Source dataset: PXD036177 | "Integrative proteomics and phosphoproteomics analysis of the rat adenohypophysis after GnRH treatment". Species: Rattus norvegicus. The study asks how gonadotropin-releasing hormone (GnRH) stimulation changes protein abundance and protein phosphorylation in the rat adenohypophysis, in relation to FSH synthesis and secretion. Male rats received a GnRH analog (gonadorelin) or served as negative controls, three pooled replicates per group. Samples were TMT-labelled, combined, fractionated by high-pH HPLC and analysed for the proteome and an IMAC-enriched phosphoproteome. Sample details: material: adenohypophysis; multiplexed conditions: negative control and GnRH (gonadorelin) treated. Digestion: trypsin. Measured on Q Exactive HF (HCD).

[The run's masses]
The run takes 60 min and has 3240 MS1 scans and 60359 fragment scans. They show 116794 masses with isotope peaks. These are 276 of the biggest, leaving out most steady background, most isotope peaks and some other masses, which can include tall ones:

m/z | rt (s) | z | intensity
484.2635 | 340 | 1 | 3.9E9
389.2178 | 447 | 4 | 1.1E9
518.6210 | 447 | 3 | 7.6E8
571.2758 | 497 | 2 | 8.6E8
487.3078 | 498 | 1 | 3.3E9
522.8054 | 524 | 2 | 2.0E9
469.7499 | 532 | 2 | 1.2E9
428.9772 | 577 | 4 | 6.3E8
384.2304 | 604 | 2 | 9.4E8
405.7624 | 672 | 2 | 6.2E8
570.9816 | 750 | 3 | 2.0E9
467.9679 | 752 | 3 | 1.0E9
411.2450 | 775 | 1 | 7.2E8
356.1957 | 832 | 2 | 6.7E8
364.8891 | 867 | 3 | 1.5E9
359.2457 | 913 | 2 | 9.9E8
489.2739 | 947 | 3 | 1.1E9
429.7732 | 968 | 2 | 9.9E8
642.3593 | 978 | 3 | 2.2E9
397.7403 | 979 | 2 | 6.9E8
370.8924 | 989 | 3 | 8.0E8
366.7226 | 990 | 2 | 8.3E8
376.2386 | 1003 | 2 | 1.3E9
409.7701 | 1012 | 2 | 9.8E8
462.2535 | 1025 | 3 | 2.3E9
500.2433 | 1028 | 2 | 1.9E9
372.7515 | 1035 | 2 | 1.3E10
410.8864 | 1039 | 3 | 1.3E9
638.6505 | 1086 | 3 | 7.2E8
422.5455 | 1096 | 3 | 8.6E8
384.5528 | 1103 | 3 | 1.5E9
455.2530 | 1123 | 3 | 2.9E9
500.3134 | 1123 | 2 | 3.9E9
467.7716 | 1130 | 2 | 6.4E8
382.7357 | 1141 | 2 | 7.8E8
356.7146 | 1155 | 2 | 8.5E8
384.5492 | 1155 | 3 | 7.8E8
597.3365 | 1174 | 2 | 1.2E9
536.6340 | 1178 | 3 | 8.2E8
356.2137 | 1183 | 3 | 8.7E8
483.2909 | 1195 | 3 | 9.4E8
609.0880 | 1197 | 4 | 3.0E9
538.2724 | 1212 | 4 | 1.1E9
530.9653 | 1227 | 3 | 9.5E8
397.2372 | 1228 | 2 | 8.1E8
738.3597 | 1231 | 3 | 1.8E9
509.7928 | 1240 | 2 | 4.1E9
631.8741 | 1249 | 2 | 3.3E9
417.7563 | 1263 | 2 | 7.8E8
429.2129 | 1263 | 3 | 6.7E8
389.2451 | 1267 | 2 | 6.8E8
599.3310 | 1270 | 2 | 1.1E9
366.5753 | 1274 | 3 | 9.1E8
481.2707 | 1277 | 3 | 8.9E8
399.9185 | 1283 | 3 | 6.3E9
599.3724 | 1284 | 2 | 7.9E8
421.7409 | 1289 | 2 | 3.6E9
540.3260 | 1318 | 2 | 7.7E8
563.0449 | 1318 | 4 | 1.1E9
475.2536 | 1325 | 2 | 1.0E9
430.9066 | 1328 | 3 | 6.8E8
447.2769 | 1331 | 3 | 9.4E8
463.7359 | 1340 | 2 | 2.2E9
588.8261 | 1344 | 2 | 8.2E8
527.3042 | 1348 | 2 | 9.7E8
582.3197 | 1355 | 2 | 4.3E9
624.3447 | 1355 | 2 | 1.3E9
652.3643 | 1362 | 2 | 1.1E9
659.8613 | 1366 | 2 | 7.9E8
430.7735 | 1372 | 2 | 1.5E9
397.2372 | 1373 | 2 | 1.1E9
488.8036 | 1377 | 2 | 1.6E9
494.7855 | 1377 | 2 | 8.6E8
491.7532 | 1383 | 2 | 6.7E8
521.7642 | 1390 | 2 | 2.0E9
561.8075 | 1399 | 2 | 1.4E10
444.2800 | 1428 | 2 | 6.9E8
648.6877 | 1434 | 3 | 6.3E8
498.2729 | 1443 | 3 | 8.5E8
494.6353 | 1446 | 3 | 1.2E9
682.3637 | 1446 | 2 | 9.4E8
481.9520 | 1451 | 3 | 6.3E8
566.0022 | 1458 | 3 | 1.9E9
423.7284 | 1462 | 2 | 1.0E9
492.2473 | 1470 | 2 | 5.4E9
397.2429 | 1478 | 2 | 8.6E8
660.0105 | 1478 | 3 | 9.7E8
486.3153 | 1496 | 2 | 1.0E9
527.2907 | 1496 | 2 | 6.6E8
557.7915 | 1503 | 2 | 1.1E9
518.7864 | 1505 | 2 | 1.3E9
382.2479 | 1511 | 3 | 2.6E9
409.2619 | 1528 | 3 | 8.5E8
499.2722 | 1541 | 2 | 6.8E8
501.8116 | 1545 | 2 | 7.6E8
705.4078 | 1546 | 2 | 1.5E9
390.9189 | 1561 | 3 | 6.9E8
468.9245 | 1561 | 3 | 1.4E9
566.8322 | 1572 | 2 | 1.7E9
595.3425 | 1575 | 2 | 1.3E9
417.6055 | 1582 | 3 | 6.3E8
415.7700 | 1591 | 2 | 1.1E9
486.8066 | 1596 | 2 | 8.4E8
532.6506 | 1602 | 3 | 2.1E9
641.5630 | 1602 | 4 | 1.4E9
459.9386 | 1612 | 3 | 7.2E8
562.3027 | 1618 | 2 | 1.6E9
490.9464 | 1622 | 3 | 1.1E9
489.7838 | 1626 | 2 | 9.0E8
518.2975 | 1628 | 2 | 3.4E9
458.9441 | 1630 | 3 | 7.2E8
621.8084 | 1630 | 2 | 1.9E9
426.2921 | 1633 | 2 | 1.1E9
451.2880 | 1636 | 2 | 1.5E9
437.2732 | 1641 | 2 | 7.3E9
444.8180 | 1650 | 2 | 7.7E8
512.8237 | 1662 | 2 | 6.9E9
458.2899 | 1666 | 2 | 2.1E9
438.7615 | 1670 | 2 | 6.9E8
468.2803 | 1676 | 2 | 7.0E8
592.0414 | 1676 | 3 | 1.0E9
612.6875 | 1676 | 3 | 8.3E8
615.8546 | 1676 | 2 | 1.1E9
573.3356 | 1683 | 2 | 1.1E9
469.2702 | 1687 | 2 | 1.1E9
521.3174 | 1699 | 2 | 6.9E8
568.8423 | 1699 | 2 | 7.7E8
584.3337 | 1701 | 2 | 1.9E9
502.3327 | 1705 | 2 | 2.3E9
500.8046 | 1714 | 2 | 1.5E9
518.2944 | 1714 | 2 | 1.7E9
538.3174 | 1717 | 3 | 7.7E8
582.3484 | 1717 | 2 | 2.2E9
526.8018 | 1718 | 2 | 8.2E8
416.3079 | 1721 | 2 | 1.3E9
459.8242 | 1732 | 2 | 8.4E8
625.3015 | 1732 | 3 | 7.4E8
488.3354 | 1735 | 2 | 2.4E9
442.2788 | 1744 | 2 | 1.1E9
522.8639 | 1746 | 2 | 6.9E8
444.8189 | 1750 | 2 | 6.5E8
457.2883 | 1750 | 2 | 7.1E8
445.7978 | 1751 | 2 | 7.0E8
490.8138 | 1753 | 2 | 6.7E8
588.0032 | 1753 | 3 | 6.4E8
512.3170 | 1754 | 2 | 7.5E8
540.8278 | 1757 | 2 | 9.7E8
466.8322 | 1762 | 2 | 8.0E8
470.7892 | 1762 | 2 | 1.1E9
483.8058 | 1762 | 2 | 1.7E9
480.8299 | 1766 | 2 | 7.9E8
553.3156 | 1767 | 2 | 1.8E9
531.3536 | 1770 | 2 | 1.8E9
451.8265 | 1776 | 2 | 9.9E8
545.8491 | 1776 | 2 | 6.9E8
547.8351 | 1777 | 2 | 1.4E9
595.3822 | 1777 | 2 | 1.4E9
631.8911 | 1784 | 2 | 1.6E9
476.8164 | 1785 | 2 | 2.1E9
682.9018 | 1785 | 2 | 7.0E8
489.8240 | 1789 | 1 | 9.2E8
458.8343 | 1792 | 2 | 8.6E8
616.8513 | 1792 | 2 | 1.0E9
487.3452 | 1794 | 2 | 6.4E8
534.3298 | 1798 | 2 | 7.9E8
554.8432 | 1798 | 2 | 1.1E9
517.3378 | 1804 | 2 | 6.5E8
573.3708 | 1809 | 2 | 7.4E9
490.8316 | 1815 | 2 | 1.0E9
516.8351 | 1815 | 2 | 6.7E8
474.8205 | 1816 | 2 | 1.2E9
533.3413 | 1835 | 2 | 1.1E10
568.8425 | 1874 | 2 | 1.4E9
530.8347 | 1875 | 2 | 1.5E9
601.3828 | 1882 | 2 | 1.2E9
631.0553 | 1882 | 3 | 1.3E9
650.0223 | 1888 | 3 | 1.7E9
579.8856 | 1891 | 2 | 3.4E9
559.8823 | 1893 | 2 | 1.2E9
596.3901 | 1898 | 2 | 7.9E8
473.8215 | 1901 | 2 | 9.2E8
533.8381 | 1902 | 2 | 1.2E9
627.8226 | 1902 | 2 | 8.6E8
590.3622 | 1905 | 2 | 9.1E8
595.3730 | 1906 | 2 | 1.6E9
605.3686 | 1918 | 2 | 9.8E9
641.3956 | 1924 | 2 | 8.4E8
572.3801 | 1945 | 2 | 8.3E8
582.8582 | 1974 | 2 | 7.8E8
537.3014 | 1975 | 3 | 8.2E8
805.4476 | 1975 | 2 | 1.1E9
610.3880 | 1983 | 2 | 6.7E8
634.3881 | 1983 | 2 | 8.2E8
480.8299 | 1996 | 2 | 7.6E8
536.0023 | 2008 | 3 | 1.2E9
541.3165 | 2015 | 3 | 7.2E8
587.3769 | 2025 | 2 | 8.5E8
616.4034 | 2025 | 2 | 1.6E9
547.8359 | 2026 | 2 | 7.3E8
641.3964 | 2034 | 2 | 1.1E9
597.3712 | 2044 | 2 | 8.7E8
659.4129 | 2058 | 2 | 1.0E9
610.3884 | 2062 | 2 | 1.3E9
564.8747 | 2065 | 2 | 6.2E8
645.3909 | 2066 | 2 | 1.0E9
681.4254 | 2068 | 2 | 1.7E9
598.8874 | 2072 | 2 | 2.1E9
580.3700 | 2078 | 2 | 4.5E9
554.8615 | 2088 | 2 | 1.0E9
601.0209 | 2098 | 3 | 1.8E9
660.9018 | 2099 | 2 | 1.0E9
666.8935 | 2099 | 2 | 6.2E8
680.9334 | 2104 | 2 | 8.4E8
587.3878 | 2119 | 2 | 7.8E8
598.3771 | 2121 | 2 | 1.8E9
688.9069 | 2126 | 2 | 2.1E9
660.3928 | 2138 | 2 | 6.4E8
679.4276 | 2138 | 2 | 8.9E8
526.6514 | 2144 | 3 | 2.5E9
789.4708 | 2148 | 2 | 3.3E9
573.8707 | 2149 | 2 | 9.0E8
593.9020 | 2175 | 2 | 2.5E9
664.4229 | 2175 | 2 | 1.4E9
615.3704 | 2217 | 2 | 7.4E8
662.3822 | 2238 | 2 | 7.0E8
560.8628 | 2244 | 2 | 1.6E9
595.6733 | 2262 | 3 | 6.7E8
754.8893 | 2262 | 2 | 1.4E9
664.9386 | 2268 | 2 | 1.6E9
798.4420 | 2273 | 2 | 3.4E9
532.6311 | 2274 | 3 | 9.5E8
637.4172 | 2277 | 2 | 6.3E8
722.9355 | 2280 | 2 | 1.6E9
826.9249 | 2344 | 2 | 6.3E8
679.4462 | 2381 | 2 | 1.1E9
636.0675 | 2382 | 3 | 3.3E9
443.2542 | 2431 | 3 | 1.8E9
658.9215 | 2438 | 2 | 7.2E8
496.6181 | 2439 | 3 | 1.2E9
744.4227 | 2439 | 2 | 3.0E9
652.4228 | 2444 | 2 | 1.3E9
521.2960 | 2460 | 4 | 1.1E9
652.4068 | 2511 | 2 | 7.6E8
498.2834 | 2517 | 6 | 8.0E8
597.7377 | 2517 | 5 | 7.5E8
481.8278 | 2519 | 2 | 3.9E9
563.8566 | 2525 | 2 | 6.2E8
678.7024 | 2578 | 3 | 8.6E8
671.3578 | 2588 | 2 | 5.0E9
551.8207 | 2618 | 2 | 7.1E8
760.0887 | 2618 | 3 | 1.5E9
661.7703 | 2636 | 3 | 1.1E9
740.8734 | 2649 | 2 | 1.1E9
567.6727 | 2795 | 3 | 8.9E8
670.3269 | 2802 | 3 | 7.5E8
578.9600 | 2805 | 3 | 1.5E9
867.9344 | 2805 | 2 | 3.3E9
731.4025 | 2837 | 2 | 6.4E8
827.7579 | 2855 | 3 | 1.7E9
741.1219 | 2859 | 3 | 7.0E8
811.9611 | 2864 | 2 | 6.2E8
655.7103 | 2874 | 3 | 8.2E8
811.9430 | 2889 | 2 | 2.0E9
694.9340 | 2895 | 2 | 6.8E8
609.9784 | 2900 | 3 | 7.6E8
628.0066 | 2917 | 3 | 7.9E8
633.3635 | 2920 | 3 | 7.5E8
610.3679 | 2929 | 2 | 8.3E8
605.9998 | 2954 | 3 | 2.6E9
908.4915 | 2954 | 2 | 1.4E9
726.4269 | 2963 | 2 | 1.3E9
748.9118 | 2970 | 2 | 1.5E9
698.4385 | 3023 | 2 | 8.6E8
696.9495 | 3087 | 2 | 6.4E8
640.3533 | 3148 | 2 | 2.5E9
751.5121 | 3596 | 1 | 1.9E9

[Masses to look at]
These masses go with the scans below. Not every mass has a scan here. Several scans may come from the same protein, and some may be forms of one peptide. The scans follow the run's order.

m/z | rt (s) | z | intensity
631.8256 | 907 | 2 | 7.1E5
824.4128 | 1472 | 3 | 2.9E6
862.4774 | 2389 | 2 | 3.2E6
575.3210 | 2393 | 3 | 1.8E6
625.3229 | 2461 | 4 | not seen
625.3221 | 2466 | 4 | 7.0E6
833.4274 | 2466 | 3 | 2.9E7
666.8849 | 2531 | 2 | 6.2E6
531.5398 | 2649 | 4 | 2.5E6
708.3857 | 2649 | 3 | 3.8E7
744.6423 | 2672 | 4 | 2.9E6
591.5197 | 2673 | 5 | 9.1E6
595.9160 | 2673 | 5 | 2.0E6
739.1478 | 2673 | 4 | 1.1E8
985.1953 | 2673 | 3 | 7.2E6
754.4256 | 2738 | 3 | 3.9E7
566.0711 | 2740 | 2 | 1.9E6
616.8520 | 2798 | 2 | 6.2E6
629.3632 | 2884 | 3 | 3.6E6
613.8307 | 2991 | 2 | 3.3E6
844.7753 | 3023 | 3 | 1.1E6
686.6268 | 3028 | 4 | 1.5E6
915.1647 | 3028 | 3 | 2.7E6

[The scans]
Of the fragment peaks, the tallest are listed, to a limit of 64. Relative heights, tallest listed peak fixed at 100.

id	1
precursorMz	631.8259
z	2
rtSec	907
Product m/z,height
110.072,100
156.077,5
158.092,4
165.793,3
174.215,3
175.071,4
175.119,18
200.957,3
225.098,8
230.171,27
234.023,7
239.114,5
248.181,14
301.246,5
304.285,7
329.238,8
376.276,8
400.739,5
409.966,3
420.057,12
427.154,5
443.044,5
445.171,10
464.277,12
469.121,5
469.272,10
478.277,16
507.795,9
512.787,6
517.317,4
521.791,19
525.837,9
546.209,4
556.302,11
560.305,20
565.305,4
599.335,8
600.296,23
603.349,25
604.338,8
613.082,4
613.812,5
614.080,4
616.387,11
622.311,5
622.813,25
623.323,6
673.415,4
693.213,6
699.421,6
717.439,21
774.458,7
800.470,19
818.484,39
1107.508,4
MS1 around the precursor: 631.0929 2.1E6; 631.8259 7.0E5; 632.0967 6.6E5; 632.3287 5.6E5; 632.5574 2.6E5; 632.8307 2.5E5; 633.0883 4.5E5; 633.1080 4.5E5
Peak annotations: {"y4": 445.17, "y5": 546.21, "b1": 329.24, "b3": 517.32, "b4": 616.39, "b5": 717.44, "b6": 818.48, "b7++": 478.28, "b8++": 521.79, "b9++": 565.31, "y4-H2O": 427.15, "b5-H2O": 699.42, "b6-H2O": 800.47, "b7-H2O++": 469.27, "b8-H2O++": 512.79, "b9-H2O++": 556.30, "a1": 301.25, "precursor-H2O++": 622.81, "precursor-NH3++": 623.32, "int. SS": 175.07, "int. HS": 225.10, "int. TH": 239.11, "H immonium": 110.07, "cleaved tag": 230.17}
First choice: (+229.16)-VSTVTTHSSD, very high
Protein: Clusterin (Clu, P05371)

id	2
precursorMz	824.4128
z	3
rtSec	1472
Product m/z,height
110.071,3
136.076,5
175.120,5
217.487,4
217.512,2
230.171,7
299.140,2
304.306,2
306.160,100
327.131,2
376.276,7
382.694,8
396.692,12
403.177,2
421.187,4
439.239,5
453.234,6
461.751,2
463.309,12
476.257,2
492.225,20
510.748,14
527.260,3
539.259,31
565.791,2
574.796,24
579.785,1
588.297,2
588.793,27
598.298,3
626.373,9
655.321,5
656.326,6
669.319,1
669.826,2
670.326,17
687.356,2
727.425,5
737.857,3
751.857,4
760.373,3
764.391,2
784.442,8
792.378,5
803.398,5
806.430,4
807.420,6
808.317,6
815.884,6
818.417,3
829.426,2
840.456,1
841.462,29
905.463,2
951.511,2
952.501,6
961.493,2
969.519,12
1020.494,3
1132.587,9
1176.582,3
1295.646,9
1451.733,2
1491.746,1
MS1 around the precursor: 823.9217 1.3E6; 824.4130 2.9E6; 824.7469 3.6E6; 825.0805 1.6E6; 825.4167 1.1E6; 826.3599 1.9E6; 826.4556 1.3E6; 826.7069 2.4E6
Peak annotations: none made
First choice: not identified

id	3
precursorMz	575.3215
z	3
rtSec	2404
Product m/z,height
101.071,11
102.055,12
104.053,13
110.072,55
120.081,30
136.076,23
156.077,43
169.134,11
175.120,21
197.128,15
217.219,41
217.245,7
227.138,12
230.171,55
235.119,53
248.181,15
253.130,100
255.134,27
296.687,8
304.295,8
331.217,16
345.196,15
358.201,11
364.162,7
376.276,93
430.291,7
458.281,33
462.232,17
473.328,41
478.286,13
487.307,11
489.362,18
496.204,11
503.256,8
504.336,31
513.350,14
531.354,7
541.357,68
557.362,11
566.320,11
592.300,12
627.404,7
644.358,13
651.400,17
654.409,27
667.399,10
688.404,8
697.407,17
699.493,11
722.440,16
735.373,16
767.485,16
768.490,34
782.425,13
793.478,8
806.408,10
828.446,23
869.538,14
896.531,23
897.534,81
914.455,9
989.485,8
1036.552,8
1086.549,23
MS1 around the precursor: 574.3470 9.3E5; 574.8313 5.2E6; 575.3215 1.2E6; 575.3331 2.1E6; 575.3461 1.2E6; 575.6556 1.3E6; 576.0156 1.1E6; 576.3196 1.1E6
Peak annotations: {"y1": 175.12, "y4": 462.23, "y6": 688.40, "y9": 989.49, "y10": 1086.55, "y11++": 592.30, "b1": 331.22, "b3": 541.36, "b8": 1036.55, "y8-H2O": 914.46, "a3": 513.35, "E immonium": 102.06, "cleaved tag": 230.17}
First choice: (+229.16)-TPLPPGEDIIASER, high
Protein: Trafficking protein particle complex subunit 11 (Trappc11, A0A0G2K1K5)

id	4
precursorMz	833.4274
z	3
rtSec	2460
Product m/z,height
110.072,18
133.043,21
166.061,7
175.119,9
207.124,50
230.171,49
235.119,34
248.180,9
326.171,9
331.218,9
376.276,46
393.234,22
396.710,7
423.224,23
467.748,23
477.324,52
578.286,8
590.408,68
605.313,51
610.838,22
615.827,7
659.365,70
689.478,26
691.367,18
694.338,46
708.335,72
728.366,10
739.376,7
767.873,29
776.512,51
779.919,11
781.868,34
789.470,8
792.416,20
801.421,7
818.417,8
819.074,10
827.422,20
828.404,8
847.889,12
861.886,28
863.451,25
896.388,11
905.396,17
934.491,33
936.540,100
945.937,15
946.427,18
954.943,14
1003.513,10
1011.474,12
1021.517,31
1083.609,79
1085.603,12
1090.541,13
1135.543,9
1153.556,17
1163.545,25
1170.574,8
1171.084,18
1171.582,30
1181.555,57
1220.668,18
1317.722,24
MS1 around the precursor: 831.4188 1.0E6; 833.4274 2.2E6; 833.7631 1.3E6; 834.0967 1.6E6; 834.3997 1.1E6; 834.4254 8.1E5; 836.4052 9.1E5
Peak annotations: {"y1": 376.28, "y2": 477.32, "y3": 590.41, "y4": 689.48, "y5": 776.51, "y6": 936.54, "y7": 1083.61, "y8": 1220.67, "y8++": 610.84, "y9": 1317.72, "y9++": 659.37, "y10++": 739.38, "y12++": 818.42, "b1": 331.22, "b3": 578.29, "b4": 691.37, "b5": 792.42, "b6": 863.45, "b7": 934.49, "b8": 1021.52, "b9": 1181.56, "b11++": 708.34, "b12++": 781.87, "b13++": 861.89, "b14++": 905.40, "b15++": 954.94, "b16++": 1011.47, "b8-H2O": 1003.51, "b9-H2O": 1163.55, "b14-H2O++": 896.39, "b15-H2O++": 945.94, "a9": 1153.56, "precursor-H2O+++": 827.42, "int. PH-CO": 207.12, "int. PH": 235.12, "H immonium": 110.07, "C(cam) immonium": 133.04, "cleaved tag": 230.17}
First choice: (+229.16)-TC(+57.02)SLTAASC(+57.02)PHFC(+57.02)SVLTK(+229.16), very high
Protein: Ribonuclease inhibitor (Rnh1, P29315)

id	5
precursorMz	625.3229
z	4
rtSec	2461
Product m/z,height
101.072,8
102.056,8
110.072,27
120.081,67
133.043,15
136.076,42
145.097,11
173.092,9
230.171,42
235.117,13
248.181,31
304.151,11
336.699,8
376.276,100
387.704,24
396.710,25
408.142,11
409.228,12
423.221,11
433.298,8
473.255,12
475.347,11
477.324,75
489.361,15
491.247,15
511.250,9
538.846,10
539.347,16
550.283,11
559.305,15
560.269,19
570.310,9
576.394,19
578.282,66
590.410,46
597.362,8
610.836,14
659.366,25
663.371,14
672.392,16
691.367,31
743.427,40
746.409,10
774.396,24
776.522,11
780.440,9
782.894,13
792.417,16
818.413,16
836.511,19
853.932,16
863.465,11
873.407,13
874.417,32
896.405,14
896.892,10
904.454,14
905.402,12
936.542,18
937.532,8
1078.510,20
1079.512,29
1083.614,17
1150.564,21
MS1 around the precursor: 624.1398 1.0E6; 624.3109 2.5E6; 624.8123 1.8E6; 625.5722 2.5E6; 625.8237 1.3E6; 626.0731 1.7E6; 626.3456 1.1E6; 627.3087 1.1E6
The same neutral mass as scan 4, at another charge and at about the same time. Shared peaks include that scan's y2, y3, y5, y6, y7, y8++, y9++ and y12++.
Peak annotations: {"y1": 376.28, "y2": 477.32, "y3": 590.41, "y5": 776.52, "y6": 936.54, "y7": 1083.61, "y8++": 610.84, "y9++": 659.37, "y11++": 782.89, "y12++": 818.41, "y13++": 853.93, "y14++": 904.45, "b2": 491.25, "b3": 578.28, "b4": 691.37, "b5": 792.42, "b6": 863.47, "b14++": 905.40, "b3-H2O": 560.27, "b5-H2O": 774.40, "b14-H2O++": 896.41, "a3": 550.28, "a4": 663.37, "int. TA-CO": 145.10, "int. TA": 173.09, "H immonium": 110.07, "F immonium": 120.08, "C(cam) immonium": 133.04, "cleaved tag": 230.17}
First choice: (+229.16)-TC(+57.02)SLTAASC(+57.02)PHFC(+57.02)SVLTK(+229.16), very high
Protein: Ribonuclease inhibitor (Rnh1, P29315)

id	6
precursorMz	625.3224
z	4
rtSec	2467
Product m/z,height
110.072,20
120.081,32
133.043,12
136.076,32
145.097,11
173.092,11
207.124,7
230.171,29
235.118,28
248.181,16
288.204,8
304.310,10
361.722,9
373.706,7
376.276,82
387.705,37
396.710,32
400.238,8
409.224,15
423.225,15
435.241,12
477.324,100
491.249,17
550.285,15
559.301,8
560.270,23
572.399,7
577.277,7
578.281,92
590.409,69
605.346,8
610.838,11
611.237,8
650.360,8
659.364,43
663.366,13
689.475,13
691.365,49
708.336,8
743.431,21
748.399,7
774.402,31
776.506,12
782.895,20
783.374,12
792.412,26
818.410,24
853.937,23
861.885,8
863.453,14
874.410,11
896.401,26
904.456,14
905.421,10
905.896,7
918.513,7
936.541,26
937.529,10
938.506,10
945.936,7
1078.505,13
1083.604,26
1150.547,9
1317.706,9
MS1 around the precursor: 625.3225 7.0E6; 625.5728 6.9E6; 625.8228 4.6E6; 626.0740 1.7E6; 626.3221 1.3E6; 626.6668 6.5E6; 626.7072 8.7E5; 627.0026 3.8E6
Same neutral mass as scan 4, in a different charge state and at about the same time. The peaks in common include that scan's y3, y4, y5, y6, y7, y8++, y9++ and y12++.
Peak annotations: {"y1": 376.28, "y2": 477.32, "y3": 590.41, "y4": 689.48, "y5": 776.51, "y6": 936.54, "y7": 1083.60, "y8++": 610.84, "y9++": 659.36, "y11++": 782.90, "y12++": 818.41, "y13++": 853.94, "y14++": 904.46, "b2": 491.25, "b3": 578.28, "b4": 691.37, "b5": 792.41, "b6": 863.45, "b11++": 708.34, "b13++": 861.89, "y3-H2O": 572.40, "y9-H2O++": 650.36, "b3-H2O": 560.27, "b5-H2O": 774.40, "b14-H2O++": 896.40, "b15-H2O++": 945.94, "a3": 550.29, "a4": 663.37, "int. TA-CO": 145.10, "int. TA": 173.09, "int. PH-CO": 207.12, "int. PH": 235.12, "H immonium": 110.07, "F immonium": 120.08, "C(cam) immonium": 133.04, "cleaved tag": 230.17}
First choice: (+229.16)-TC(+57.02)SLTAASC(+57.02)PHFC(+57.02)SVLTK(+229.16), very high
Protein: Ribonuclease inhibitor (Rnh1, P29315)

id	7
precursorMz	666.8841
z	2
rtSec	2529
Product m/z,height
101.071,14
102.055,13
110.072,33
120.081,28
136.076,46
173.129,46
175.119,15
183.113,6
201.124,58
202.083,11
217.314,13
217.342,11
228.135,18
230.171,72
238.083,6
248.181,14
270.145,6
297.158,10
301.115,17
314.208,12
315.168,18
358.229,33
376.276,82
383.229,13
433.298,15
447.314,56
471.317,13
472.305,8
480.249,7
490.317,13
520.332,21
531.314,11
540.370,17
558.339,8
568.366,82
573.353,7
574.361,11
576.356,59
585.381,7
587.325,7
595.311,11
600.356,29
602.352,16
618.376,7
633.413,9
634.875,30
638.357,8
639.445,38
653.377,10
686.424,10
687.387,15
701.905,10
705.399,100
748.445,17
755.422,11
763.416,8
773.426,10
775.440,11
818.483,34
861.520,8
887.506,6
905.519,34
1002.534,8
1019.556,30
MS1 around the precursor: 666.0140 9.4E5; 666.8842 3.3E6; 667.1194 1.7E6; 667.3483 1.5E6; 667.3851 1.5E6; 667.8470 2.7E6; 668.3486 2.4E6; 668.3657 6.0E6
Peak annotations: {"y1": 376.28, "y2": 447.31, "y3": 576.36, "y4": 705.40, "y5": 818.48, "y6": 905.52, "y7": 1019.56, "b2": 201.12, "b3": 314.21, "y4-H2O": 687.39, "y6-H2O": 887.51, "y7-NH3": 1002.53, "b2-H2O": 183.11, "a2": 173.13, "int. LNS-H2O": 297.16, "int. LNS": 315.17, "E immonium": 102.06, "cleaved tag": 230.17}
First choice: SLLNSLEEAK(+229.16), very high
Protein: Clusterin (Clu, P05371)

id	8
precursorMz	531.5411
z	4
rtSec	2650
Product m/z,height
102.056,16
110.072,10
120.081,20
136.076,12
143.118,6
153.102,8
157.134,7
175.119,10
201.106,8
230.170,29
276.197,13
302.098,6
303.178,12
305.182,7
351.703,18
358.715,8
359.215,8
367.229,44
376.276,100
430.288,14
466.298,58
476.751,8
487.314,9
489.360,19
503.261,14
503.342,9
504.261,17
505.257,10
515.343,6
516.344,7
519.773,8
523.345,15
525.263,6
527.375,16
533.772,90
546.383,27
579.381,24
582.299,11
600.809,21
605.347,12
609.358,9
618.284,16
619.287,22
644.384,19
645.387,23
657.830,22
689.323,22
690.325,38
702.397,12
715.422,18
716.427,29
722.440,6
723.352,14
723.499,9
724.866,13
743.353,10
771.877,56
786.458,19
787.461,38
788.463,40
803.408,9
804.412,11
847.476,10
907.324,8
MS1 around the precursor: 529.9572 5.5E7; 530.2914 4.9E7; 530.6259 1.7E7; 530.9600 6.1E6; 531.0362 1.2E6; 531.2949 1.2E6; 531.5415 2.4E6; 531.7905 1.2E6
Peak annotations: {"y1": 376.28, "y2": 489.36, "y3": 546.38, "y6": 847.48, "b1": 359.22, "b3": 609.36, "b3++": 305.18, "b4": 722.44, "b6++": 476.75, "b7++": 533.77, "b8++": 582.30, "b11++": 724.87, "b7-NH3++": 525.26, "int. GDE": 302.10, "E immonium": 102.06, "H immonium": 110.07, "cleaved tag": 230.17}
First choice: (+229.16)-ELHLN(+0.98)DNPLGDEGLK(+229.16), moderate; (+229.16)-ELHLNDN(+0.98)PLGDEGLK(+229.16), very low
Same sequence; the site is what is uncertain.
Protein: Ribonuclease inhibitor (Rnh1, P29315)

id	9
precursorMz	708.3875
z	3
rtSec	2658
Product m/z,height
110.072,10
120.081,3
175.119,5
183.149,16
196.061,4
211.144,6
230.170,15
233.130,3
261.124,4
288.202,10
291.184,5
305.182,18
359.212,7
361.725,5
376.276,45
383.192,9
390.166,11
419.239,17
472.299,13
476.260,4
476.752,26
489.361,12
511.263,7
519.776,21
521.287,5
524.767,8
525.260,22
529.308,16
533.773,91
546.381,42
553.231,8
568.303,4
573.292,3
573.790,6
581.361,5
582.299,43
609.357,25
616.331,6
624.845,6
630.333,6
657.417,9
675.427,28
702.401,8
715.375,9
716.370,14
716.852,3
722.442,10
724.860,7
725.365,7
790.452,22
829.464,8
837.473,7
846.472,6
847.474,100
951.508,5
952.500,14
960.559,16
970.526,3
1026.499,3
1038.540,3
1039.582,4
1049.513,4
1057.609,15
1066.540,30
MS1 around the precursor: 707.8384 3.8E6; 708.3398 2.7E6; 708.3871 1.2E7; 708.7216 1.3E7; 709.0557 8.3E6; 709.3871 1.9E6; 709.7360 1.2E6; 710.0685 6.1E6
Peak annotations: {"y1": 376.28, "y2": 489.36, "y3": 546.38, "y4": 675.43, "y5": 790.45, "y6": 847.47, "y7": 960.56, "y8": 1057.61, "y8++": 529.31, "b1": 359.21, "b2": 472.30, "b3": 609.36, "b3++": 305.18, "b4": 722.44, "b4++": 361.73, "b5": 837.47, "b5++": 419.24, "b6": 952.50, "b6++": 476.75, "b7": 1066.54, "b7++": 533.77, "b8++": 582.30, "b11++": 724.86, "y4-H2O": 657.42, "y6-H2O": 829.46, "b7-NH3": 1049.51, "b7-H2O++": 524.77, "b7-NH3++": 525.26, "b8-H2O++": 573.29, "b8-NH3++": 573.79, "b9-NH3++": 630.33, "a3": 581.36, "a7": 1038.54, "int. PL-CO": 183.15, "int. PL": 211.14, "int. PLGD": 383.19, "H immonium": 110.07, "cleaved tag": 230.17, "b11++ 13C": 725.37}
First choice: (+229.16)-ELHLN(+0.98)DNPLGDEGLK(+229.16), very high
Protein: Ribonuclease inhibitor (Rnh1, P29315)

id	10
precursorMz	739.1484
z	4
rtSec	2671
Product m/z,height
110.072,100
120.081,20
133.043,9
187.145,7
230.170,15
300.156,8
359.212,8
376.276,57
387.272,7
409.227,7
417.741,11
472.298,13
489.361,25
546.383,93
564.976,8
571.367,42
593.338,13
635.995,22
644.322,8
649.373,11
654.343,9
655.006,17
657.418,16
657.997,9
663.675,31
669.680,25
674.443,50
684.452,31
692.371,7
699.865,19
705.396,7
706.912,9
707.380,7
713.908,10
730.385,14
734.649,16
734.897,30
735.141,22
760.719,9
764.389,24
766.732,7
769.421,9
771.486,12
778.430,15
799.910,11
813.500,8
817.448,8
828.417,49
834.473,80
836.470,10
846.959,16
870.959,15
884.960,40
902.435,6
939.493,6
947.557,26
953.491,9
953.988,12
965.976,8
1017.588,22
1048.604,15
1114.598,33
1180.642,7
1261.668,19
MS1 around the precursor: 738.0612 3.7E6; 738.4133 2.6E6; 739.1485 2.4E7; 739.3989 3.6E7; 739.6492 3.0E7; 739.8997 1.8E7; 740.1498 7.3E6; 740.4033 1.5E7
Peak annotations: {"y1": 376.28, "y2": 489.36, "y3": 546.38, "y4": 674.44, "y5": 834.47, "y5++": 417.74, "y6": 947.56, "y7": 1048.60, "y8++": 593.34, "y11++": 713.91, "y12++": 778.43, "y13++": 846.96, "y13+++": 564.98, "b1": 359.21, "b2": 472.30, "b3": 571.37, "b4": 684.45, "b5": 771.49, "b8": 1114.60, "b9": 1261.67, "b10++": 699.87, "b11++": 764.39, "b12++": 799.91, "b13++": 828.42, "b14++": 884.96, "b15++": 953.49, "b15+++": 636.00, "b16+++": 669.68, "b17+++": 707.38, "b18+++": 760.72, "y4-NH3": 657.42, "y5-NH3": 817.45, "y5-NH3++": 409.23, "y11-NH3++": 705.40, "y12-H2O++": 769.42, "precursor-H2O++++": 734.65, "precursor-NH3++++": 734.90, "H immonium": 110.07, "F immonium": 120.08, "C(cam) immonium": 133.04, "cleaved tag": 230.17, "precursor-NH3++++ 13C": 735.14, "b15++ 13C": 953.99}
First choice: (+229.16)-ELVLSNNDFHEAGIHTLC(+57.02)QGLK(+229.16), very high
Protein: Ribonuclease inhibitor (Rnh1, P29315)

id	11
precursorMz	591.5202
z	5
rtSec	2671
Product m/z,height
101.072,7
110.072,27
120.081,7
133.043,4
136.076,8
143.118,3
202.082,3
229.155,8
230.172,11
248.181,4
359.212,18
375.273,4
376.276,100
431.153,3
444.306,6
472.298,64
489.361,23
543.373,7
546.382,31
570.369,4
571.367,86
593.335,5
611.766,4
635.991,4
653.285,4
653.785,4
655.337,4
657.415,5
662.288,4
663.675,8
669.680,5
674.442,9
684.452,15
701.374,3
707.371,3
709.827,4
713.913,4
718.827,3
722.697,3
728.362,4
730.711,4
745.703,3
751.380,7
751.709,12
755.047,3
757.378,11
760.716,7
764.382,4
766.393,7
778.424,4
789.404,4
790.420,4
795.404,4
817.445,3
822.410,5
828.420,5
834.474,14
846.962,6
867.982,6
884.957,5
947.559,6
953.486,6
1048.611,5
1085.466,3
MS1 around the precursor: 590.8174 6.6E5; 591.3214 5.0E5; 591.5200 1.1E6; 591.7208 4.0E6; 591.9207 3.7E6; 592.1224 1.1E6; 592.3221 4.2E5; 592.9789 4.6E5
The same neutral mass as scan 10, in a different charge state and at about the same time. Recurring here: that scan's y4, y5, y6, y7, y8++, y11++, y12++ and y13++.
Peak annotations: {"y1": 376.28, "y2": 489.36, "y3": 546.38, "y4": 674.44, "y5": 834.47, "y6": 947.56, "y7": 1048.61, "y8++": 593.34, "y11++": 713.91, "y12++": 778.42, "y13++": 846.96, "y17+++": 728.36, "y18+++": 757.38, "b1": 359.21, "b2": 472.30, "b3": 571.37, "b4": 684.45, "b11++": 764.38, "b13++": 828.42, "b14++": 884.96, "b15++": 953.49, "b15+++": 635.99, "b16+++": 669.68, "b17+++": 707.37, "b18+++": 760.72, "b20+++": 822.41, "y4-NH3": 657.42, "y5-NH3": 817.45, "a2": 444.31, "a3": 543.37, "int. SN": 202.08, "int. SNND": 431.15, "Q immonium": 101.07, "H immonium": 110.07, "F immonium": 120.08, "C(cam) immonium": 133.04, "cleaved tag": 230.17}
First choice: (+229.16)-ELVLSNNDFHEAGIHTLC(+57.02)QGLK(+229.16), very high
Protein: Ribonuclease inhibitor (Rnh1, P29315)

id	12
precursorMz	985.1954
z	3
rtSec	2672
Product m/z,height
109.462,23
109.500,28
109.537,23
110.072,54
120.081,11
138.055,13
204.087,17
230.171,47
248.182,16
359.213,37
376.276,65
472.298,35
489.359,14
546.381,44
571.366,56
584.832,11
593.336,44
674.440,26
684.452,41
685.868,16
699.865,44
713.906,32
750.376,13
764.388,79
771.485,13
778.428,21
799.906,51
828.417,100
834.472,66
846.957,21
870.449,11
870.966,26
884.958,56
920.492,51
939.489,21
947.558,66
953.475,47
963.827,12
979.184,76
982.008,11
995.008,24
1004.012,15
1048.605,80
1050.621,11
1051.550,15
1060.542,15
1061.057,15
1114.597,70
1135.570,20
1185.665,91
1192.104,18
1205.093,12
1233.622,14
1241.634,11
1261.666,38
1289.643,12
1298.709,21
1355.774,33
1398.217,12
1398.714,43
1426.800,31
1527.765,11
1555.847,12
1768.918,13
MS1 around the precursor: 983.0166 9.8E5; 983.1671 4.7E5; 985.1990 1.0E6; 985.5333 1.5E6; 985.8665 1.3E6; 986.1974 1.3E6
Same neutral mass as scan 10, in a different charge state and at about the same time. The peaks in common include scan 10's y4, y5, y6, y7, y8++, y11++, y12++ and y13++.
Peak annotations: {"y1": 376.28, "y2": 489.36, "y3": 546.38, "y4": 674.44, "y5": 834.47, "y6": 947.56, "y7": 1048.61, "y8": 1185.67, "y8++": 593.34, "y10": 1355.77, "y11": 1426.80, "y11++": 713.91, "y12": 1555.85, "y12++": 778.43, "y13++": 846.96, "y14++": 920.49, "y18++": 1135.57, "y19++": 1192.10, "y20++": 1241.63, "b1": 359.21, "b2": 472.30, "b3": 571.37, "b4": 684.45, "b5": 771.49, "b8": 1114.60, "b9": 1261.67, "b10": 1398.71, "b10++": 699.87, "b11": 1527.77, "b11++": 764.39, "b12++": 799.91, "b13++": 828.42, "b14": 1768.92, "b14++": 884.96, "b16++": 1004.01, "b21++": 1289.64, "b16-H2O++": 995.01, "b17-H2O++": 1051.55, "precursor-H2O+++": 979.18, "H immonium": 110.07, "F immonium": 120.08, "cleaved tag": 230.17}
First choice: (+229.16)-ELVLSNNDFHEAGIHTLC(+57.02)QGLK(+229.16), very high
Protein: Ribonuclease inhibitor (Rnh1, P29315)

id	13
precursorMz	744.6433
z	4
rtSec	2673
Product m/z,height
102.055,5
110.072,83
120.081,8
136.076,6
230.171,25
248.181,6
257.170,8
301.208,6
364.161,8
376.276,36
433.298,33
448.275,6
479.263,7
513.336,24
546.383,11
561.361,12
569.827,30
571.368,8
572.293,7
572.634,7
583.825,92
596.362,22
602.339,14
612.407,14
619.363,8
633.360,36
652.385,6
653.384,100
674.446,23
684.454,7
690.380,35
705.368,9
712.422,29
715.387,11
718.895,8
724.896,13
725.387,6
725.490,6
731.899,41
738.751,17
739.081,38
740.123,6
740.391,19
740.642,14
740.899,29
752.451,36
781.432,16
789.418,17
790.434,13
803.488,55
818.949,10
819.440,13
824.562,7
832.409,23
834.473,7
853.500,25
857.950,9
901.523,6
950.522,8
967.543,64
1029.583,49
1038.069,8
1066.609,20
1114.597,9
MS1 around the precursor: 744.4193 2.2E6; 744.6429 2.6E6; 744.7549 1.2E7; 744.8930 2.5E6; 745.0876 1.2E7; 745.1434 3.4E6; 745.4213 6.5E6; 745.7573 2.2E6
Peak annotations: {"y1": 376.28, "y3": 546.38, "y4": 674.45, "y5": 834.47, "y12++": 789.42, "y13++": 857.95, "y13+++": 572.29, "b3": 571.37, "b4": 684.45, "b8": 1114.60, "precursor-NH3++++": 740.39, "E immonium": 102.06, "H immonium": 110.07, "F immonium": 120.08, "cleaved tag": 230.17, "precursor-NH3++++ 13C": 740.64, "precursor-NH3++++ 13C2": 740.90}
First choice: (+229.16)-ELVLSNNDFHEAGIHTLC(+57.02)QGLK(+229.16) with a sodium ion in place of a proton (+21.982 Da); the site is not settled, low
Protein: Ribonuclease inhibitor (Rnh1, P29315), if the peptide is right

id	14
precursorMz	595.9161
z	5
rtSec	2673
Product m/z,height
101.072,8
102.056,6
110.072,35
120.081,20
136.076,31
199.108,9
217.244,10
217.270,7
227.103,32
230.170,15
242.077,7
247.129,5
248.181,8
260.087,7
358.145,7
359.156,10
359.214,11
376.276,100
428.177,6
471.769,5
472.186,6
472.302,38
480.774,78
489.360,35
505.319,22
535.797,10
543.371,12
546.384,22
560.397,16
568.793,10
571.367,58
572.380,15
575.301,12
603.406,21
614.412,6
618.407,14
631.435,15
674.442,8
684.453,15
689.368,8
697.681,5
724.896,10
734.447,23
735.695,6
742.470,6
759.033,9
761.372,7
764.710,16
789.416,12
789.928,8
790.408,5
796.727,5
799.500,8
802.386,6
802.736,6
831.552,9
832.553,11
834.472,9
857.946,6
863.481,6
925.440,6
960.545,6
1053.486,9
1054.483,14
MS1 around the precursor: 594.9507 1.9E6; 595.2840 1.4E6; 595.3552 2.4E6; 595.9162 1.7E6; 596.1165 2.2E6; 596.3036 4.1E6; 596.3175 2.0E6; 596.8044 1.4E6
Peak annotations: none made
First choice: no confident match

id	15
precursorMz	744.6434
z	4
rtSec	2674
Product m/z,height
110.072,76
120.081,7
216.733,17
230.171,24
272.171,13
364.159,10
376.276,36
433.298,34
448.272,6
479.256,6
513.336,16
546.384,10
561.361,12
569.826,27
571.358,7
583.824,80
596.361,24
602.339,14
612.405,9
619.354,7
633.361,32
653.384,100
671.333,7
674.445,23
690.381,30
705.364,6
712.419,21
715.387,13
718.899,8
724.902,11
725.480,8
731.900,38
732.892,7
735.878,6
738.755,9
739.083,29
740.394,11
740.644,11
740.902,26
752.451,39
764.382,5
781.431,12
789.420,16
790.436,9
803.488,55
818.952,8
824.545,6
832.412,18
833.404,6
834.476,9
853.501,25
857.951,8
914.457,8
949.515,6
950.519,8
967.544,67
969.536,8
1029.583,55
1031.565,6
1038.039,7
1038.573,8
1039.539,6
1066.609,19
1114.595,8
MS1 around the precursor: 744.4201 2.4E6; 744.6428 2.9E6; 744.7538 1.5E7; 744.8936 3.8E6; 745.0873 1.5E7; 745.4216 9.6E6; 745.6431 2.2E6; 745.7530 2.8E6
Peak annotations: none made
First choice: unidentified

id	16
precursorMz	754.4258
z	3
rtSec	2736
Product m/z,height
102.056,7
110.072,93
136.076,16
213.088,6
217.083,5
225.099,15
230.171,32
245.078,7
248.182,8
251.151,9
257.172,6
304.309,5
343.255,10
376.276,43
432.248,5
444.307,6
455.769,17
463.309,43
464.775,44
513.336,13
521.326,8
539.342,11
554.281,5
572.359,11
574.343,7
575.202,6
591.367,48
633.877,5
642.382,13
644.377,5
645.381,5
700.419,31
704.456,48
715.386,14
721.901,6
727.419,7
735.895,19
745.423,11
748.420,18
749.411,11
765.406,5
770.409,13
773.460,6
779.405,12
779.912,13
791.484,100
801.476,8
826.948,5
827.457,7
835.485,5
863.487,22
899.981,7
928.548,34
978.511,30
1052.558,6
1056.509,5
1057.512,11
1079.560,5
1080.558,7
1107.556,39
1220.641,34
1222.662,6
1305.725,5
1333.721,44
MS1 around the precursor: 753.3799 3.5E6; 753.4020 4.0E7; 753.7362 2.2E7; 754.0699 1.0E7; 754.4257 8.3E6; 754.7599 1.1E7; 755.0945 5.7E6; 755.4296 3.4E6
Peak annotations: {"y1": 376.28, "y2": 463.31, "y3": 591.37, "y4": 704.46, "y5": 791.48, "y6": 928.55, "y6++": 464.78, "y7++": 521.33, "y9++": 642.38, "b1": 343.26, "b2": 444.31, "b3": 572.36, "b4": 700.42, "b5": 863.49, "b6": 978.51, "b7": 1107.56, "b8": 1220.64, "b9": 1333.72, "b10++": 735.90, "b11++": 779.41, "b13++": 899.98, "y3-NH3": 574.34, "y6-H2O++": 455.77, "y9-NH3++": 633.88, "b11-H2O++": 770.41, "b12-H2O++": 826.95, "a5": 835.49, "a7": 1079.56, "a9": 1305.73, "precursor-H2O+++": 748.42, "int. N(+0.98)E-CO": 217.08, "int. HS": 225.10, "int. N(+0.98)E": 245.08, "int. LH": 251.15, "E immonium": 102.06, "H immonium": 110.07, "Y immonium": 136.08, "cleaved tag": 230.17, "b11++ 13C": 779.91, "b12-H2O++ 13C": 827.46, "a7 13C": 1080.56}
First choice: (+229.16)-LTQQYN(+0.98)ELLHSLQSK(+229.16), very high
Protein: Clusterin (Clu, P05371)

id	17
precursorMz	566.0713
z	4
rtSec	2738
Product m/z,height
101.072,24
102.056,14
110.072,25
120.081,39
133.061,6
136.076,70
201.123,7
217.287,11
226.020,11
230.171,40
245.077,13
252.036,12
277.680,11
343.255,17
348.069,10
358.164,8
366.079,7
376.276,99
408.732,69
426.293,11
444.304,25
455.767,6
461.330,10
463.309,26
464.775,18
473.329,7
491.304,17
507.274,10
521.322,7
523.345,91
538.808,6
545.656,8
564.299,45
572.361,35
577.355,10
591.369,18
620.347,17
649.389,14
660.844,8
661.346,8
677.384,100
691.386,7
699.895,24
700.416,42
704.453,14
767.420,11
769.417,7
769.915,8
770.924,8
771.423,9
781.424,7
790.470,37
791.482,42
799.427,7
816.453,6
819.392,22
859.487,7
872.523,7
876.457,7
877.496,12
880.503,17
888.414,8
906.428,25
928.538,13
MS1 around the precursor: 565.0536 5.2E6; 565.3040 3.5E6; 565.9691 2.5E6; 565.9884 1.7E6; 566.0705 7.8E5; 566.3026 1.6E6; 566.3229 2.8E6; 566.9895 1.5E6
Same neutral mass as scan 16, at another charge and at about the same time. The peaks in common include that scan's y1, y2, y3, y4, y5, y6, y6++ and y7++.
Peak annotations: {"y1": 376.28, "y2": 463.31, "y3": 591.37, "y4": 704.45, "y5": 791.48, "y6": 928.54, "y6++": 464.78, "y7++": 521.32, "y10++": 699.90, "y11++": 781.42, "b1": 343.26, "b2": 444.30, "b3": 572.36, "b4": 700.42, "y6-H2O++": 455.77, "y10-NH3++": 691.39, "b2-H2O": 426.29, "int. N(+0.98)EL": 358.16, "Q immonium": 101.07, "E immonium": 102.06, "H immonium": 110.07, "Y immonium": 136.08, "cleaved tag": 230.17}
First choice: (+229.16)-LTQQYN(+0.98)ELLHSLQSK(+229.16), high
Protein: Clusterin (Clu, P05371)

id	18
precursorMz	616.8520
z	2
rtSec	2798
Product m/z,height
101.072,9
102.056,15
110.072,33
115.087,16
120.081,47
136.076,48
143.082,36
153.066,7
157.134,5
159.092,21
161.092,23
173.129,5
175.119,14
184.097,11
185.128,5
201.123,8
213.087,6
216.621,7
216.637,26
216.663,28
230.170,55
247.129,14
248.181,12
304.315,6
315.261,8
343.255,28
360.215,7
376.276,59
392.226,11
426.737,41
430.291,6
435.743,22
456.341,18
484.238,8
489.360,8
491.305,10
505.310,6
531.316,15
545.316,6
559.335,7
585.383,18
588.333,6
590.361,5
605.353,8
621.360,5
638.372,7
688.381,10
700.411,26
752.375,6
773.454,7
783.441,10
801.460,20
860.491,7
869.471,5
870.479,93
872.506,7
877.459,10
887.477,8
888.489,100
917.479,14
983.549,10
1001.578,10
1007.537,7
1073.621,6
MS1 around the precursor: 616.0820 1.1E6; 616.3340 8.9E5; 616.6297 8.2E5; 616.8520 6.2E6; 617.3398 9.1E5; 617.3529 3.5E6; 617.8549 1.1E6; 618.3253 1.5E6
Peak annotations: {"y2": 161.09, "b1": 343.26, "b2": 456.34, "b3": 585.38, "b4": 700.41, "b5": 801.46, "b6": 888.49, "b7": 1001.58, "y2-H2O": 143.08, "b5-H2O": 783.44, "b6-H2O": 870.48, "a1": 315.26, "a6": 860.49, "E immonium": 102.06, "cleaved tag": 230.17}
First choice: (+229.16)-LLEDTSIAAA, very high
Protein: Trafficking protein particle complex subunit 11 (Trappc11, A0A0G2K1K5)

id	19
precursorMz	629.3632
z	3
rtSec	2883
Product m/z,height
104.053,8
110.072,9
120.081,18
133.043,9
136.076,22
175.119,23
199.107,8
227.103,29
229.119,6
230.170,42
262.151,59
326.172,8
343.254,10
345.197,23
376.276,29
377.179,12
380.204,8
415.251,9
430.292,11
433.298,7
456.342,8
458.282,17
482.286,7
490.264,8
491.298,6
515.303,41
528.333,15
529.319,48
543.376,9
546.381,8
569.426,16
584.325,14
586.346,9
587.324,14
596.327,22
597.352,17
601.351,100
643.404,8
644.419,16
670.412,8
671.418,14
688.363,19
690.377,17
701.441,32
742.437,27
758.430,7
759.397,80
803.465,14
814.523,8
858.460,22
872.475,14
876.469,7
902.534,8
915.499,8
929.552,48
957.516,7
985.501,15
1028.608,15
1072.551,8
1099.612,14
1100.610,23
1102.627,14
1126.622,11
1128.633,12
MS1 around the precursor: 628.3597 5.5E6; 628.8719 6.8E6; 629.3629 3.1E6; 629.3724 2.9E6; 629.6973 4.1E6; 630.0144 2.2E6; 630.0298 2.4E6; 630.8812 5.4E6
Peak annotations: {"y1": 175.12, "y4": 482.29, "y5": 596.33, "y6": 759.40, "y6++": 380.20, "y7": 858.46, "y8": 957.52, "y9": 1072.55, "b2": 430.29, "b3": 543.38, "b4": 644.42, "b5": 701.44, "b6": 814.52, "b7": 929.55, "b8": 1028.61, "y10-H2O++": 584.33, "H immonium": 110.07, "Y immonium": 136.08, "cleaved tag": 230.17}
First choice: (+229.16)-VTLTGLDVVYNAVHR, very high
Protein: Trafficking protein particle complex subunit 11 (Trappc11, A0A0G2K1K5)

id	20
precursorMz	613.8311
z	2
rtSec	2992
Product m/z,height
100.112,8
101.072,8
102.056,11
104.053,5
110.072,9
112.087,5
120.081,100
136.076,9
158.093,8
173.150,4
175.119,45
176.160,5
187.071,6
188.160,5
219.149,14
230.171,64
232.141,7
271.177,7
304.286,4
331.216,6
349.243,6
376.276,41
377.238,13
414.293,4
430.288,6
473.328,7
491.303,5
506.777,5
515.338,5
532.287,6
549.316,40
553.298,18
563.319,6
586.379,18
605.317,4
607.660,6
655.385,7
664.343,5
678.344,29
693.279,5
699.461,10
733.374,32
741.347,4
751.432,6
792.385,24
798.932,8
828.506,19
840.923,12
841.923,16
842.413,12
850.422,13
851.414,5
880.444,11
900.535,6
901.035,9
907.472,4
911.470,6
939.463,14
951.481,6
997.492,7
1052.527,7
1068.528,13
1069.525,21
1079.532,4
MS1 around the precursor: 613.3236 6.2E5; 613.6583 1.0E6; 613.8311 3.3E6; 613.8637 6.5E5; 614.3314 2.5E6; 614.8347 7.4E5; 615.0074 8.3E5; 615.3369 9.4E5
Peak annotations: {"y1": 175.12, "y4": 549.32, "y5": 664.34, "y6": 850.42, "b1": 377.24, "b2": 563.32, "b3": 678.34, "b4": 792.39, "b5": 939.46, "y1-NH3": 158.09, "y2-NH3": 271.18, "y4-NH3": 532.29, "a1": 349.24, "precursor-NH3++": 605.32, "R-NH3 immonium": 112.09, "F immonium": 120.08, "cleaved tag": 230.17}
First choice: (+229.16)-FWN(+0.98)NFLR, very high
Protein: NADH dehydrogenase [ubiquinone] 1 beta subcomplex subunit 6 (Ndufb6, A6IIR1)

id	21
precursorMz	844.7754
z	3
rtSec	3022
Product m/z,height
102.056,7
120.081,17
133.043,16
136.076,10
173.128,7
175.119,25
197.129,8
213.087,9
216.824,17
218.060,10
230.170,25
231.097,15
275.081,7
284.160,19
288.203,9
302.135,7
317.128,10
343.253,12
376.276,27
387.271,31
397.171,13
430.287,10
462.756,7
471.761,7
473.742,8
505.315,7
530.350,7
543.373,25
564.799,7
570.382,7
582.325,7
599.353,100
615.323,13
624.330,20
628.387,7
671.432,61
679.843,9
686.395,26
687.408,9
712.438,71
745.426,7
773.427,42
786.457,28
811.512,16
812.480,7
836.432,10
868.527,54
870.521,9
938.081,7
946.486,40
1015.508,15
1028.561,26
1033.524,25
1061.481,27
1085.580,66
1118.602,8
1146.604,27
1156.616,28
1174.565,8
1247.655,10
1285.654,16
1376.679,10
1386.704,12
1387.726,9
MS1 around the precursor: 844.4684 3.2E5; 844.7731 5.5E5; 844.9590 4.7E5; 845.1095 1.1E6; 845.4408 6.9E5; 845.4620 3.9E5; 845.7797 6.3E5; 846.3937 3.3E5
Peak annotations: {"y1": 175.12, "y2": 288.20, "y3": 387.27, "y5": 599.35, "y6": 712.44, "y7": 811.51, "y8": 868.53, "y9": 1028.56, "y10": 1085.58, "y11": 1156.62, "y12": 1285.65, "y13": 1386.70, "b1": 343.25, "b2": 430.29, "b3": 543.37, "b4": 671.43, "b5": 786.46, "b6": 946.49, "b7": 1033.52, "b8": 1146.60, "b9": 1247.66, "b10": 1376.68, "y5-NH3": 582.33, "b7-H2O": 1015.51, "int. PD": 213.09, "int. GC(+57.02)": 218.06, "int. TE": 231.10, "int. GC(+57.02)G": 275.08, "int. TEA": 302.14, "int. C(+57.02)GV": 317.13, "E immonium": 102.06, "C(cam) immonium": 133.04, "cleaved tag": 230.17}
First choice: (+229.16)-LSLQN(+0.98)C(+57.02)SLTEAGC(+57.02)GVLPDVLR, very high
Protein: Ribonuclease inhibitor (Rnh1, P29315)

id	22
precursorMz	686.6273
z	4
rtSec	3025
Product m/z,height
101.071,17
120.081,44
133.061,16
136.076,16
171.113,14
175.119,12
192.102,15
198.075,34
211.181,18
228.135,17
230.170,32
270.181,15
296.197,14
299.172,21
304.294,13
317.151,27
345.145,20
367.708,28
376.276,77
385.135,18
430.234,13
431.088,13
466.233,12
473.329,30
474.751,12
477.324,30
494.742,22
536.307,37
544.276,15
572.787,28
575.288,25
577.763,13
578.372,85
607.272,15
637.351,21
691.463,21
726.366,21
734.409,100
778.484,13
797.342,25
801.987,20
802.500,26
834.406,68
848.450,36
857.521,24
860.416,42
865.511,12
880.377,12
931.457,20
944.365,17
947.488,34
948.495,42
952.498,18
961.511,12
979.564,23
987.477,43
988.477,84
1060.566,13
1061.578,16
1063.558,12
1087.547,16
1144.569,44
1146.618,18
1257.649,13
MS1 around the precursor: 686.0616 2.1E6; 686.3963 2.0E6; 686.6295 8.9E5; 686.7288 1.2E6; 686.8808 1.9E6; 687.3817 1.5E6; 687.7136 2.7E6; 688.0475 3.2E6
Peak annotations: {"y1": 376.28, "y2": 536.31, "y3": 637.35, "y4": 734.41, "y4++": 367.71, "y5": 848.45, "y8": 1146.62, "b3": 575.29, "b6": 860.42, "b7": 931.46, "b8": 988.48, "b9": 1087.55, "b10": 1144.57, "b11": 1257.65, "int. AGV": 228.14, "int. VGL": 270.18, "int. LQG": 299.17, "Q immonium": 101.07, "cleaved tag": 230.17}
First choice: (+229.16)-TN(+0.98)ELGDAGVGLVLQGLQNPTC(+57.02)K(+229.16), high
Protein: Ribonuclease inhibitor (Rnh1, P29315)

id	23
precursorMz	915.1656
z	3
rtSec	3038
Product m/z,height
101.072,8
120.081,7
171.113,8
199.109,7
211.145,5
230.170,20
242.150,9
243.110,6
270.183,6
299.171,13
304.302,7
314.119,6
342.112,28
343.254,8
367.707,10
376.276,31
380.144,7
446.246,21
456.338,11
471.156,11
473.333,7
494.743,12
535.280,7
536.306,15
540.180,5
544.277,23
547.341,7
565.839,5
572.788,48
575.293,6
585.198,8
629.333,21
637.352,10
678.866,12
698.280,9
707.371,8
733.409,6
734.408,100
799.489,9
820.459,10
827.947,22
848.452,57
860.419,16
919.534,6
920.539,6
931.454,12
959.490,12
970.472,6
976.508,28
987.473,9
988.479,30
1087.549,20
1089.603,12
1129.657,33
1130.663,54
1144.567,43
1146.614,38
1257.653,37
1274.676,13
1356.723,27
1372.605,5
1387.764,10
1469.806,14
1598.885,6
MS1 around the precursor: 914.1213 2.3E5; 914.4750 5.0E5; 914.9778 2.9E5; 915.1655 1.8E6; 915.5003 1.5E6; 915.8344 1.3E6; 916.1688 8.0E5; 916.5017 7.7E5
The same neutral mass as scan 22, at another charge and at about the same time. The peaks in common include that scan's b11, y1, y2, y3, y4, y4++, y5 and y8.
Peak annotations: {"y1": 376.28, "y2": 536.31, "y3": 637.35, "y4": 734.41, "y4++": 367.71, "y5": 848.45, "y6": 976.51, "y7": 1089.60, "y8": 1146.61, "y9": 1274.68, "y10": 1387.76, "b2": 446.25, "b3": 575.29, "b6": 860.42, "b7": 931.45, "b8": 988.48, "b9": 1087.55, "b10": 1144.57, "b11": 1257.65, "b12": 1356.72, "b13": 1469.81, "y6-NH3": 959.49, "y9-NH3++": 629.33, "y13-NH3++": 820.46, "b8-H2O": 970.47, "int. LG": 171.11, "int. PT": 199.11, "int. LQ": 242.15, "int. QN": 243.11, "int. VGL": 270.18, "int. LQG": 299.17, "Q immonium": 101.07, "cleaved tag": 230.17}
First choice: (+229.16)-TN(+0.98)ELGDAGVGLVLQGLQNPTC(+57.02)K(+229.16), very high
Protein: Ribonuclease inhibitor (Rnh1, P29315)

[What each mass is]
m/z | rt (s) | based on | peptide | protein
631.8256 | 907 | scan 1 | (+229.16)-VSTVTTHSSD | Clu
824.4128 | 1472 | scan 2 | no label | -
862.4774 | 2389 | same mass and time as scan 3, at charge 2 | (+229.16)-TPLPPGEDIIASER | Trappc11
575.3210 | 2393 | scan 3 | (+229.16)-TPLPPGEDIIASER | Trappc11
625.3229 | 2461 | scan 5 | (+229.16)-TC(+57.02)SLTAASC(+57.02)PHFC(+57.02)SVLTK(+229.16) | Rnh1
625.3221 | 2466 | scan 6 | (+229.16)-TC(+57.02)SLTAASC(+57.02)PHFC(+57.02)SVLTK(+229.16) | Rnh1
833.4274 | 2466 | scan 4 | (+229.16)-TC(+57.02)SLTAASC(+57.02)PHFC(+57.02)SVLTK(+229.16) | Rnh1
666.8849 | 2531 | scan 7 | SLLNSLEEAK(+229.16) | Clu
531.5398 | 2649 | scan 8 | (+229.16)-ELHLN(+0.98)DNPLGDEGLK(+229.16) (site uncertain) | Rnh1
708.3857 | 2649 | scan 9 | (+229.16)-ELHLN(+0.98)DNPLGDEGLK(+229.16) | Rnh1
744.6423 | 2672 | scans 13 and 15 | (+229.16)-ELVLSNNDFHEAGIHTLC(+57.02)QGLK(+229.16), carrying a sodium ion in place of a proton (+21.982 Da) at an undetermined site (only a guess) | Rnh1, if the peptide is right
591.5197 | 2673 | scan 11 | (+229.16)-ELVLSNNDFHEAGIHTLC(+57.02)QGLK(+229.16) | Rnh1
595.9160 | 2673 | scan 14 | no label | -
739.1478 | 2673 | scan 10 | (+229.16)-ELVLSNNDFHEAGIHTLC(+57.02)QGLK(+229.16) | Rnh1
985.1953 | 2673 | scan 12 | (+229.16)-ELVLSNNDFHEAGIHTLC(+57.02)QGLK(+229.16) | Rnh1
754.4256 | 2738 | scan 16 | (+229.16)-LTQQYN(+0.98)ELLHSLQSK(+229.16) | Clu
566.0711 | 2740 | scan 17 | (+229.16)-LTQQYN(+0.98)ELLHSLQSK(+229.16) | Clu
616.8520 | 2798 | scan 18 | (+229.16)-LLEDTSIAAA | Trappc11
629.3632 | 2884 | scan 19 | (+229.16)-VTLTGLDVVYNAVHR | Trappc11
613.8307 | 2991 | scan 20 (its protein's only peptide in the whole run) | (+229.16)-FWN(+0.98)NFLR | Ndufb6 (rests on one peptide)
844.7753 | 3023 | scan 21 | (+229.16)-LSLQN(+0.98)C(+57.02)SLTEAGC(+57.02)GVLPDVLR | Rnh1
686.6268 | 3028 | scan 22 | (+229.16)-TN(+0.98)ELGDAGVGLVLQGLQNPTC(+57.02)K(+229.16) | Rnh1
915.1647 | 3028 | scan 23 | (+229.16)-TN(+0.98)ELGDAGVGLVLQGLQNPTC(+57.02)K(+229.16) | Rnh1

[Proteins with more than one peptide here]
- Scans 1, 7, 16 and 17: 3 peptides of Clusterin (Clu, P05371). These scans cover residues 68-77, 336-350 and 384-393 of its 447 residues.
- Scans 3, 18 and 19: 3 peptides of Trafficking protein particle complex subunit 11 (Trappc11, A0A0G2K1K5). These scans cover residues 20-34, 144-157 and 1124-1133 of its 1133 residues.
- Scans 4, 5, 6, 8, 9, 10, 11, 12, 21, 22 and 23: 5 peptides of Ribonuclease inhibitor (Rnh1, P29315). These scans cover residues 60-81, 85-105, 112-126, 169-190 and 317-334 of its 456 residues. Scan 13 may belong here too.